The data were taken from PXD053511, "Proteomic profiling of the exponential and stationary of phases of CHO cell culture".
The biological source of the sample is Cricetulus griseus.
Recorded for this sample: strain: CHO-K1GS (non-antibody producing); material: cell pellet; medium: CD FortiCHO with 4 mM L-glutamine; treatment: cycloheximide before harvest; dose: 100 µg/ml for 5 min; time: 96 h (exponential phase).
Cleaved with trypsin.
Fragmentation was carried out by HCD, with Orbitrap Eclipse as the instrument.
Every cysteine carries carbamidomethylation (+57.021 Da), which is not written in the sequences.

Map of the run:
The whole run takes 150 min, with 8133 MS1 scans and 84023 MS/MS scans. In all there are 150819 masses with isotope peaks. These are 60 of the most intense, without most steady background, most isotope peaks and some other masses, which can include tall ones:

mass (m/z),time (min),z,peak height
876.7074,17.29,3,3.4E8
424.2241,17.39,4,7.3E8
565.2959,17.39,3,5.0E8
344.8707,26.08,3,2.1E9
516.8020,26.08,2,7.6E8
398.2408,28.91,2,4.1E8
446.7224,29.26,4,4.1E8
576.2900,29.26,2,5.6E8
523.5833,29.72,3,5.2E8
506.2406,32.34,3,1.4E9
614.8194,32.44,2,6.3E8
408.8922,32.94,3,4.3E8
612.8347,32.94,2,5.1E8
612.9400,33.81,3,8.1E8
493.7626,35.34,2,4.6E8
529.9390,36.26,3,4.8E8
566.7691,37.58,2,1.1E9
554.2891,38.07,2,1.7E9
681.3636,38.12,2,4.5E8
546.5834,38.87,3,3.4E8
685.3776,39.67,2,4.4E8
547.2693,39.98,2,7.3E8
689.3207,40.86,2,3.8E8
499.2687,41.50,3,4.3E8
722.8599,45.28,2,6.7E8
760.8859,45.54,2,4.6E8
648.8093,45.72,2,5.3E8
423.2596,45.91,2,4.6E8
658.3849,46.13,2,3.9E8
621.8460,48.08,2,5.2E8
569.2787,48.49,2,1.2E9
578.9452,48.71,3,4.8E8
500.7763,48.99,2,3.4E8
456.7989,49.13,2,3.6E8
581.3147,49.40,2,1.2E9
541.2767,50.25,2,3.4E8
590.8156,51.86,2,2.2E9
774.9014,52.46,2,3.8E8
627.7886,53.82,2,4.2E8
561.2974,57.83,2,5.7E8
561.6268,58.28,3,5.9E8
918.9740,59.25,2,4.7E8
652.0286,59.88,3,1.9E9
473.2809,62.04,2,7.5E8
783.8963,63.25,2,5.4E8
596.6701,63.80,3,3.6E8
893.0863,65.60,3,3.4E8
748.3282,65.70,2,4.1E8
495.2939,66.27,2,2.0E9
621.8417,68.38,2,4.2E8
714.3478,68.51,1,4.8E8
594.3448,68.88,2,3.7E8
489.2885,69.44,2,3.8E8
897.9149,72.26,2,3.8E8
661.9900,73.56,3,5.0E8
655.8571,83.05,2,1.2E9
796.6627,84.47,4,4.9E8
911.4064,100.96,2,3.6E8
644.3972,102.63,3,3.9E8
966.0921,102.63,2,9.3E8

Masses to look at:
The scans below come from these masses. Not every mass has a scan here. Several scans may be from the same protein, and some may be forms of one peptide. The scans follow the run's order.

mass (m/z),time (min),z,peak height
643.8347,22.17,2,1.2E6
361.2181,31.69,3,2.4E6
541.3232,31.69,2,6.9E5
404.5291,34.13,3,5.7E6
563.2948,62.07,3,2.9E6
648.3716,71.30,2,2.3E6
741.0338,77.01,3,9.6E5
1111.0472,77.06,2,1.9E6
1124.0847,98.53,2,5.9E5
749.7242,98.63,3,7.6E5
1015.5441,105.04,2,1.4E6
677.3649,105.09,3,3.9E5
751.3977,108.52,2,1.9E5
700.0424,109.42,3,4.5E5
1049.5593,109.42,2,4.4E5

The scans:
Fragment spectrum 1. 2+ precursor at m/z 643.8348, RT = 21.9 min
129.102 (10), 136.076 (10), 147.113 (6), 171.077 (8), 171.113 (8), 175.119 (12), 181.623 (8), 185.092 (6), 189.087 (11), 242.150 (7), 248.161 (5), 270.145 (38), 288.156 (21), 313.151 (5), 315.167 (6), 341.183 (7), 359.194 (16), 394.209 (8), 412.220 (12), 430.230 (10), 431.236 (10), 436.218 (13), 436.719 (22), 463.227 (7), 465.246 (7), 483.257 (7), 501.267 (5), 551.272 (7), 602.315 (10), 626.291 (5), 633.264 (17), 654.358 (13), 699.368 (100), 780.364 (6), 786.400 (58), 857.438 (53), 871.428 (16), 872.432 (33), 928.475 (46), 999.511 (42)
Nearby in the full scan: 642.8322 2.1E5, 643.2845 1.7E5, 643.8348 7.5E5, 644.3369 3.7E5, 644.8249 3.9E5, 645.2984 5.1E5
Rank 1: STVAAASPPQETK
P(correct): 99%
From: aldehyde dehydrogenase (NAD(+)) (H671_4g11405, A0A061IA65)
Fragment ions: 129.102 [y1-H2O], 147.113 [y1], 171.077 [b2-H2O], 171.113 [internal VA], 185.092 [internal SP], 189.087 [b2], 242.150 [internal VAA], 248.161 [y2], 270.145 [b3-H2O], 288.156 [b3], 341.183 [b4-H2O], 359.194 [b4], 412.220 [b5-H2O], 430.230 [b5], 483.257 [b6-H2O], 501.267 [b6], 602.315 [y5], 699.368 [y6], 786.400 [y7], 857.438 [y8], 928.475 [y9], 999.511 [y10]

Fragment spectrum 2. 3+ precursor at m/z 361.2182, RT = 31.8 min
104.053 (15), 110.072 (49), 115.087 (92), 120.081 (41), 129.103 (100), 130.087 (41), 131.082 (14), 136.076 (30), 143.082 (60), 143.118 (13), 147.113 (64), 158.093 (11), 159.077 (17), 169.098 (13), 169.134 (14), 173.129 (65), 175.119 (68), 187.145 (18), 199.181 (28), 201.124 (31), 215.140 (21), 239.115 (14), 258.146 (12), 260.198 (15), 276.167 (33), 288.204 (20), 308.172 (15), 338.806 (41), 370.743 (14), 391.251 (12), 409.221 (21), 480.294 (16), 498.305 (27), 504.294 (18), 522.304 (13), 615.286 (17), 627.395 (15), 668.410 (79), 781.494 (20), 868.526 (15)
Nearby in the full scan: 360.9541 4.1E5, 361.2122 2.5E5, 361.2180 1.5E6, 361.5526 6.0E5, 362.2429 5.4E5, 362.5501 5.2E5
Rank 1: AAASLGIHTIK
P(correct): 99%
From: aldehyde dehydrogenase (NAD(+)) (H671_4g11405, A0A061IA65)
Fragment ions: 110.072 [imm(H)], 115.087 [a2], 129.103 [y1-H2O], 130.087 [y1-NH3], 131.082 [internal AS-CO], 143.082 [b2], 147.113 [y1], 159.077 [internal AS], 173.129 [internal SL-CO], 187.145 [internal TI-CO], 201.124 [internal SL], 215.140 [internal TI], 239.115 [internal HT], 258.146 [internal SLG], 260.198 [y2], 308.172 [internal GIH], 391.251 [y7++], 409.221 [internal GIHT], 480.294 [y4-H2O], 498.305 [y4], 668.410 [y6], 781.494 [y7], 868.526 [y8]

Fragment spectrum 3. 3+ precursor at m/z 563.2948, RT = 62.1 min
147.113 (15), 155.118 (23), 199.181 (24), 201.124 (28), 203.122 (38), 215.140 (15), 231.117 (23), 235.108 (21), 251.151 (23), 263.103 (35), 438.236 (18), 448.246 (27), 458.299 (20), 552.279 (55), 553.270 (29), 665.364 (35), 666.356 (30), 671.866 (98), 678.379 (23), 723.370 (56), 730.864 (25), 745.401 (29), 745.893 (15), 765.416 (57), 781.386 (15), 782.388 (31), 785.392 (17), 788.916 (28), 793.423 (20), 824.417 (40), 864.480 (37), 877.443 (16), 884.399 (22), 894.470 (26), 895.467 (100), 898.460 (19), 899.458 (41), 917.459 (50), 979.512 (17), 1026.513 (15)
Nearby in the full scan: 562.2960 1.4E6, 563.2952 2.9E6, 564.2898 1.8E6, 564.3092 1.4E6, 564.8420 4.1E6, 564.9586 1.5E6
Rank 1: IHSVDLQATGLDSFGK
P(correct): 99%
From: aldehyde dehydrogenase (NAD(+)) (H671_4g11405, A0A061IA65)
Fragment ions: 147.113 [y1], 251.151 [b2], 438.236 [y4], 552.279 [b5], 665.364 [b6], 723.370 [y7], 793.423 [b7], 824.417 [y8], 877.443 [y9-H2O]
Apparently also in the isolation window: FDVSGYPTIK, 2+, precursor 563.79. Ions: 263.103 [b2], 458.299 [y4], 765.416 [y7], 864.480 [y8], 979.512 [y9]

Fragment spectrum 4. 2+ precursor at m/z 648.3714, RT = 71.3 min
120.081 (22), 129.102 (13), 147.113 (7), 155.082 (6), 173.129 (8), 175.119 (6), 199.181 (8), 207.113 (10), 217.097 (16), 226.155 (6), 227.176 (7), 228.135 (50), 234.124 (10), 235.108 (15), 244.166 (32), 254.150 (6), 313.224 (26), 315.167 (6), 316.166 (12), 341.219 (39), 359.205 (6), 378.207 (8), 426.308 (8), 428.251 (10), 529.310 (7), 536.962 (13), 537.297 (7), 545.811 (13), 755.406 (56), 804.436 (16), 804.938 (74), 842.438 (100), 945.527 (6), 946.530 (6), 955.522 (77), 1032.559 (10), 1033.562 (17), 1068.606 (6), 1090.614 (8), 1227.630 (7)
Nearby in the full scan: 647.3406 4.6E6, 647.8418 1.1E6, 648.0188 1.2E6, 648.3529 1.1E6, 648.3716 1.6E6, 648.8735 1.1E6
Rank 1: GGLIISPEGLSPR
P(correct): 99%
From: aldehyde dehydrogenase (NAD(+)) (H671_4g11405, A0A061IA65)
Fragment ions: 175.119 [y1], 199.181 [internal LI-CO], 227.176 [internal LI], 228.135 [b3], 313.224 [a4], 341.219 [b4], 359.205 [y3], 378.207 [y7++], 529.310 [y5], 755.406 [y7], 842.438 [y8], 955.522 [y9], 1068.606 [y10]

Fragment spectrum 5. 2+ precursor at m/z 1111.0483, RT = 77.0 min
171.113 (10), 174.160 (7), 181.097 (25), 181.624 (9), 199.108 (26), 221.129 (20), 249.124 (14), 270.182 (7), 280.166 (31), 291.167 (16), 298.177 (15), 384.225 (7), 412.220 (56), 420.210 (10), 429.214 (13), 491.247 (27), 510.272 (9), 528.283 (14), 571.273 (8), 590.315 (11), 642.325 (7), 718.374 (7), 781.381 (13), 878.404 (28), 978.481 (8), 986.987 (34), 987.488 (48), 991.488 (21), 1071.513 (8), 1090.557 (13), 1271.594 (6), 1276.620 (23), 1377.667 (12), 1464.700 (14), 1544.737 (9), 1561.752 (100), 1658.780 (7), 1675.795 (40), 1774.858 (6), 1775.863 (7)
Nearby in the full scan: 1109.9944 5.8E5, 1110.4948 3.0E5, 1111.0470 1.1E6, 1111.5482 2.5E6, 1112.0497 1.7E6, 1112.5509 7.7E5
Rank 1: TFPTVNPSTGEVICQVAEGSK
P(correct): 99%
From: aldehyde dehydrogenase (NAD(+)) (H671_4g11405, A0A061IA65)
Fragment ions: 171.113 [internal VA], 181.097 [internal PT-H2O], 199.108 [internal PT], 221.129 [a2], 249.124 [b2], 280.166 [internal PTV-H2O], 291.167 [y3], 298.177 [internal PTV], 412.220 [internal PTVN], 420.210 [y4], 429.214 [b4-H2O], 491.247 [y5], 528.283 [b5-H2O], 571.273 [internal PSTGEV], 590.315 [y6], 642.325 [b6-H2O], 718.374 [y7], 781.381 [y15++], 878.404 [y8], 978.481 [y19-NH3++], 986.987 [y19++], 987.488 [y19++ 13C], 991.488 [y9], 1090.557 [y10], 1276.620 [y12], 1377.667 [y13], 1464.700 [y14], 1544.737 [y15-NH3], 1561.752 [y15], 1658.780 [y16-NH3], 1675.795 [y16], 1774.858 [y17], 1775.863 [y17 13C]

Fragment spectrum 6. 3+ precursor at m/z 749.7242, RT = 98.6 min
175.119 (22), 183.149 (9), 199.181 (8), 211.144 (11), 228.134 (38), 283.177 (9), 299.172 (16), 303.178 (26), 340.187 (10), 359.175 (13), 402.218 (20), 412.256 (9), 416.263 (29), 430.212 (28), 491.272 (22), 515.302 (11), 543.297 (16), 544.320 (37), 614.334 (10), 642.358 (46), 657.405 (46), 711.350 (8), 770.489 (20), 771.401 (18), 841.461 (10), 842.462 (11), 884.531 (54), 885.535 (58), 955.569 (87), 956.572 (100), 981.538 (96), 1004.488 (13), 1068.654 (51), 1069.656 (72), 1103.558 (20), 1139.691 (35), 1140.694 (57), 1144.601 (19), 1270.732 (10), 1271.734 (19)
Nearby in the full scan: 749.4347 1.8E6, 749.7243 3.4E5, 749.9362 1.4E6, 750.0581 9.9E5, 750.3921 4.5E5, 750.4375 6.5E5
Rank 1: LLQFMEQNVYPLEPELQR
P(correct): 90%
From: aldehyde dehydrogenase (NAD(+)) (H671_4g11405, A0A061IA65)
Fragment ions: 175.119 [y1], 199.181 [a2], 303.178 [y2], 340.187 [internal PLE], 416.263 [y3], 491.272 [y8++], 642.358 [y5], 771.401 [y6], 981.538 [y8], 1004.488 [b8], 1103.558 [b9], 1144.601 [y9]
Apparently also in the isolation window: AGVMALANLLQIQR, 2+, precursor 749.44. Ions: 228.134 [b3], 359.175 [b4], 430.212 [b5], 543.297 [b6], 544.320 [y4], 614.334 [b7], 657.405 [y5], 770.489 [y6], 841.461 [b9], 884.531 [y7], 955.569 [y8], 1068.654 [y9], 1139.691 [y10], 1270.732 [y11]

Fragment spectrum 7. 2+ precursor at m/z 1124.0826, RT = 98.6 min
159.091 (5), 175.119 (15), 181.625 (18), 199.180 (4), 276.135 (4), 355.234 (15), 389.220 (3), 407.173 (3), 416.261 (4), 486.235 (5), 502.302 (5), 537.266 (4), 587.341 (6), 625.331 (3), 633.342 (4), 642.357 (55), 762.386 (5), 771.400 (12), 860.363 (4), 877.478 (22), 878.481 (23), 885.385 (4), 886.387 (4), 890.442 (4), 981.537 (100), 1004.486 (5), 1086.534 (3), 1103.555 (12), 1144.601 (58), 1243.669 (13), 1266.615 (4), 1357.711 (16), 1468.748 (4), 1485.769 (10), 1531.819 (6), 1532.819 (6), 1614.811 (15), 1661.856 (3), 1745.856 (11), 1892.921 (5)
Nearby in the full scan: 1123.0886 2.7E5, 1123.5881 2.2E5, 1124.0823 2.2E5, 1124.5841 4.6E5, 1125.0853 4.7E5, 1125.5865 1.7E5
Same neutral mass as scan 6, at another charge and at about the same time. Recurring here: that scan's b8, b9, y1, y3, y5, y6, y8 and y9.
Rank 1: LLQFMEQNVYPLEPELQR
P(correct): 99%
From: aldehyde dehydrogenase (NAD(+)) (H671_4g11405, A0A061IA65)
Fragment ions: 175.119 [y1], 199.180 [a2], 276.135 [internal QF], 355.234 [b3], 389.220 [internal LQF], 407.173 [internal QFM], 416.261 [y3], 502.302 [b4], 625.331 [y5-NH3], 633.342 [b5], 642.357 [y5], 762.386 [b6], 771.400 [y6], 890.442 [b7], 981.537 [y8], 1004.486 [b8], 1086.534 [b9-NH3], 1103.555 [b9], 1144.601 [y9], 1243.669 [y10], 1266.615 [b10], 1357.711 [y11], 1468.748 [y12-NH3], 1485.769 [y12], 1614.811 [y13], 1745.856 [y14], 1892.921 [y15]

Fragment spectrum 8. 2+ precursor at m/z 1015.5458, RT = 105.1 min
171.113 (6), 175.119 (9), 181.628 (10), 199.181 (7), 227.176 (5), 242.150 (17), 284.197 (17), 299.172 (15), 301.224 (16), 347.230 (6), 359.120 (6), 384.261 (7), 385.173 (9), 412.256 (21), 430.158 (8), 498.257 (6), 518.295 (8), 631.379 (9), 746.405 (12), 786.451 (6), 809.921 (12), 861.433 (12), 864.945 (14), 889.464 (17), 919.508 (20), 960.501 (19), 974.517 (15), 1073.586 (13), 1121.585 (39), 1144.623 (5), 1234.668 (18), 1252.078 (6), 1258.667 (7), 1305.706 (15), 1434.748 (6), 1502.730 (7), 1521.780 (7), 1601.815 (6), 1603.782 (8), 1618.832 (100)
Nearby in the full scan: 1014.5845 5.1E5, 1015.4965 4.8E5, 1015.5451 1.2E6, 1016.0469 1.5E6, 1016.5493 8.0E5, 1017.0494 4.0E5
Rank 1: LGLQPSEAIFLDDLGSNLK
P(correct): 99%
From: aldehyde dehydrogenase (NAD(+)) (H671_4g11405, A0A061IA65)
Fragment ions: 171.113 [b2], 242.150 [internal LQ], 284.197 [b3], 299.172 [internal GLQ], 384.261 [a4], 385.173 [internal PSEA], 412.256 [b4], 498.257 [internal PSEAI], 518.295 [y5], 631.379 [y6], 746.405 [y7], 809.921 [y15++], 861.433 [y8], 864.945 [y16-H2O++], 974.517 [y9], 1121.585 [y10], 1234.668 [y11], 1305.706 [y12], 1434.748 [y13], 1521.780 [y14], 1601.815 [y15-NH3], 1618.832 [y15]
Apparently also in the isolation window: LISLTDENALAGNEELTVK, 2+, precursor 1015.54. Ions: 227.176 [b2], 347.230 [y3], 889.464 [y8], 960.501 [y9], 1073.586 [y10], 1144.623 [y11], 1258.667 [y12], 1502.730 [y14], 1603.782 [y15]

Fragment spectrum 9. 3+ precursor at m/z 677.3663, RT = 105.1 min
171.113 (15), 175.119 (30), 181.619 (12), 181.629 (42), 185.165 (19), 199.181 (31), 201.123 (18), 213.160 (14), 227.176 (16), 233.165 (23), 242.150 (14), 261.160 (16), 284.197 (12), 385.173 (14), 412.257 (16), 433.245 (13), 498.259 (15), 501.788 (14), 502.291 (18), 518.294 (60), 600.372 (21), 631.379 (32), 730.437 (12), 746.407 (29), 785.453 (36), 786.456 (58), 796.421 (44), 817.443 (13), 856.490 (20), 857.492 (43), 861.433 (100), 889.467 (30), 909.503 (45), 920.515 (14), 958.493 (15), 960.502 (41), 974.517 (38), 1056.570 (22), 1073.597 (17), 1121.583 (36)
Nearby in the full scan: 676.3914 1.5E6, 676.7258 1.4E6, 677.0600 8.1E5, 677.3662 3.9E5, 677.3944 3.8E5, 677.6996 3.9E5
The same neutral mass as scan 8, in a different charge state and at about the same time. The peaks in common include scan 8's b3, b4, y5, y6, y7, y8, y9 and y10.
Rank 1: LGLQPSEAIFLDDLGSNLK
P(correct): 99%
From: aldehyde dehydrogenase (NAD(+)) (H671_4g11405, A0A061IA65)
Fragment ions: 171.113 [b2], 233.165 [internal IF-CO], 242.150 [internal LQ], 261.160 [internal IF], 284.197 [b3], 385.173 [internal PSEA], 412.257 [b4], 498.259 [internal PSEAI], 518.294 [y5], 631.379 [y6], 746.407 [y7], 796.421 [b8], 861.433 [y8], 909.503 [b9], 974.517 [y9], 1056.570 [b10], 1121.583 [y10]
Apparently also in the isolation window: LVQIEYALAAVAGGAPSVGIK, 3+, precursor 676.39. Ions: 213.160 [b2], 600.372 [y6], 785.453 [y9], 817.443 [b7], 856.490 [y10]

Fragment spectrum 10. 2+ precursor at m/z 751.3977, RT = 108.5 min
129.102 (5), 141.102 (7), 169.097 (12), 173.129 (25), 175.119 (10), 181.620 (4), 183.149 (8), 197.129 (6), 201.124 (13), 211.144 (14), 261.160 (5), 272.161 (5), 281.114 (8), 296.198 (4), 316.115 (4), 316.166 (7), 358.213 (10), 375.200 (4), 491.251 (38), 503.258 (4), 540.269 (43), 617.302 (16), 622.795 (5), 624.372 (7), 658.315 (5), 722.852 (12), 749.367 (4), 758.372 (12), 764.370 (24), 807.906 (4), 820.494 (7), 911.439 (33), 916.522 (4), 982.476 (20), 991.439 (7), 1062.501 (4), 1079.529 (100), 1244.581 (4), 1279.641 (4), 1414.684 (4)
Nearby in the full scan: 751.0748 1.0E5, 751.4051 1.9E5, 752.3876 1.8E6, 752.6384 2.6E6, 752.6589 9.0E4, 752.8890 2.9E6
Rank 1: (pyro)-QFPVMTQAISQIR
P(correct): 60%
From: aldehyde dehydrogenase (NAD(+)) (H671_4g11405, A0A061IA65), if the peptide is right
Fragment ions: 175.119 [y1], 916.522 [y8], 982.476 [b9-NH3]
Apparently also in the isolation window: SLAEDFAEQPIKDAVITVPAFFNQAER, 4+, precursor 752.39. Ions: 201.124 [b2], 272.161 [b3], 375.200 [y3], 503.258 [y4], 617.302 [y5], 764.370 [y6], 911.439 [y7], 991.439 [b9], 1079.529 [y9], 1279.641 [y11]

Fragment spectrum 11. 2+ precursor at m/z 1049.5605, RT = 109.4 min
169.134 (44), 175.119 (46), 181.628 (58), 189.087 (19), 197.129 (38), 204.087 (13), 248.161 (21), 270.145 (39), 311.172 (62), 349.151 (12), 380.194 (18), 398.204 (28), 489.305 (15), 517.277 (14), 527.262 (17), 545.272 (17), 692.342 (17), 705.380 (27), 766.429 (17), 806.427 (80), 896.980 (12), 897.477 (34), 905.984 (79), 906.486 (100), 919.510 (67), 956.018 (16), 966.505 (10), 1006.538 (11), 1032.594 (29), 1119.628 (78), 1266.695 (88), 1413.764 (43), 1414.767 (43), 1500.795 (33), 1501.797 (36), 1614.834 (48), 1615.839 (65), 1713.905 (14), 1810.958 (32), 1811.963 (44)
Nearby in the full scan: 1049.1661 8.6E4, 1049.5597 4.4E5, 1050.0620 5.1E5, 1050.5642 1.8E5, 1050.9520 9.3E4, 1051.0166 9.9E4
Rank 1: TSVPVNSFFSLITSEQLTK
P(correct): 99%
From: aldehyde dehydrogenase (NAD(+)) (H671_4g11405, A0A061IA65)
Fragment ions: 169.134 [internal VP-CO], 189.087 [b2], 197.129 [internal VP], 248.161 [y2], 270.145 [b3-H2O], 311.172 [internal PVN], 349.151 [internal NSF], 398.204 [internal PVNS], 489.305 [y4], 545.272 [internal PVNSF], 692.342 [internal PVNSFF], 705.380 [y6], 806.427 [y7], 896.980 [y16-H2O++], 897.477 [y16-NH3++], 905.984 [y16++], 906.486 [y16++ 13C], 919.510 [y8], 1032.594 [y9], 1119.628 [y10], 1266.695 [y11], 1413.764 [y12], 1414.767 [y12 13C], 1500.795 [y13], 1501.797 [y13 13C], 1614.834 [y14], 1615.839 [y14 13C], 1713.905 [y15], 1810.958 [y16], 1811.963 [y16 13C]

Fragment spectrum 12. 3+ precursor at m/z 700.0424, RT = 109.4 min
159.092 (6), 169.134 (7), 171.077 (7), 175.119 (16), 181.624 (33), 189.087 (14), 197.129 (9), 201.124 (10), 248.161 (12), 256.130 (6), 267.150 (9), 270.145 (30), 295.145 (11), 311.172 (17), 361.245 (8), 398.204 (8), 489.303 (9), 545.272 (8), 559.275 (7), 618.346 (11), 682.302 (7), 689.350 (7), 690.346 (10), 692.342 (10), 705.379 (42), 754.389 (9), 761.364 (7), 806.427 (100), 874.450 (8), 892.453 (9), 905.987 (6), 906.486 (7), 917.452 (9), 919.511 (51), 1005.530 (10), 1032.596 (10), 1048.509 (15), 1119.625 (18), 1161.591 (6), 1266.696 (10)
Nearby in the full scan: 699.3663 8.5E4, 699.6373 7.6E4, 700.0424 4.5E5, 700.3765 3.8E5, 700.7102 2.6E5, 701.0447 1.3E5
Same neutral mass as scan 11, at another charge and at about the same time. Shared peaks include that scan's y4, y6, y7, y8, y9, y10, y11 and y16++.
Rank 1: TSVPVNSFFSLITSEQLTK
P(correct): 99%
From: aldehyde dehydrogenase (NAD(+)) (H671_4g11405, A0A061IA65)
Fragment ions: 169.134 [internal VP-CO], 171.077 [b2-H2O], 189.087 [b2], 197.129 [internal VP], 201.124 [internal SL], 248.161 [y2], 267.150 [internal FF-CO], 270.145 [b3-H2O], 295.145 [internal FF], 311.172 [internal PVN], 361.245 [y3], 398.204 [internal PVNS], 489.303 [y4], 545.272 [internal PVNSF], 618.346 [y5], 692.342 [internal PVNSFF], 705.379 [y6], 806.427 [y7], 905.987 [y16++], 906.486 [y16++ 13C], 919.511 [y8], 1032.596 [y9], 1048.509 [b10-H2O], 1119.625 [y10], 1161.591 [b11-H2O], 1266.696 [y11]

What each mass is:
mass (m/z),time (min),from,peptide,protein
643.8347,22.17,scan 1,STVAAASPPQETK,aldehyde dehydrogenase (NAD(+)) (A0A061IA65)
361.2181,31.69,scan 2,AAASLGIHTIK,aldehyde dehydrogenase (NAD(+)) (A0A061IA65)
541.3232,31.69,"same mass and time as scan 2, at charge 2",AAASLGIHTIK,aldehyde dehydrogenase (NAD(+)) (A0A061IA65)
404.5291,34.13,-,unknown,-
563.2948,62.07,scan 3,IHSVDLQATGLDSFGK,aldehyde dehydrogenase (NAD(+)) (A0A061IA65)
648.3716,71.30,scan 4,GGLIISPEGLSPR,aldehyde dehydrogenase (NAD(+)) (A0A061IA65)
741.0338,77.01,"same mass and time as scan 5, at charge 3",TFPTVNPSTGEVICQVAEGSK,aldehyde dehydrogenase (NAD(+)) (A0A061IA65)
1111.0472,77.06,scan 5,TFPTVNPSTGEVICQVAEGSK,aldehyde dehydrogenase (NAD(+)) (A0A061IA65)
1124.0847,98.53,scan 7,LLQFMEQNVYPLEPELQR,aldehyde dehydrogenase (NAD(+)) (A0A061IA65)
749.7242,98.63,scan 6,LLQFMEQNVYPLEPELQR,aldehyde dehydrogenase (NAD(+)) (A0A061IA65)
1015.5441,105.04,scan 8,LGLQPSEAIFLDDLGSNLK,aldehyde dehydrogenase (NAD(+)) (A0A061IA65)
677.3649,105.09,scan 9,LGLQPSEAIFLDDLGSNLK,aldehyde dehydrogenase (NAD(+)) (A0A061IA65)
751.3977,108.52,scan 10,(pyro)-QFPVMTQAISQIR (uncertain),"aldehyde dehydrogenase (NAD(+)) (A0A061IA65), if the peptide is right"
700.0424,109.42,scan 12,TSVPVNSFFSLITSEQLTK,aldehyde dehydrogenase (NAD(+)) (A0A061IA65)
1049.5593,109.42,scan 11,TSVPVNSFFSLITSEQLTK,aldehyde dehydrogenase (NAD(+)) (A0A061IA65)

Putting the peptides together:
- Scans 1, 2, 3, 4, 5, 6, 7, 8, 9, 11 and 12: 8 peptides of aldehyde dehydrogenase (NAD(+)) (H671_4g11405, A0A061IA65). These scans cover residues 115-133, 201-230, 398-413, 637-662, 670-687 and 1002-1022 of its 2661 residues. Scan 10 may belong here too.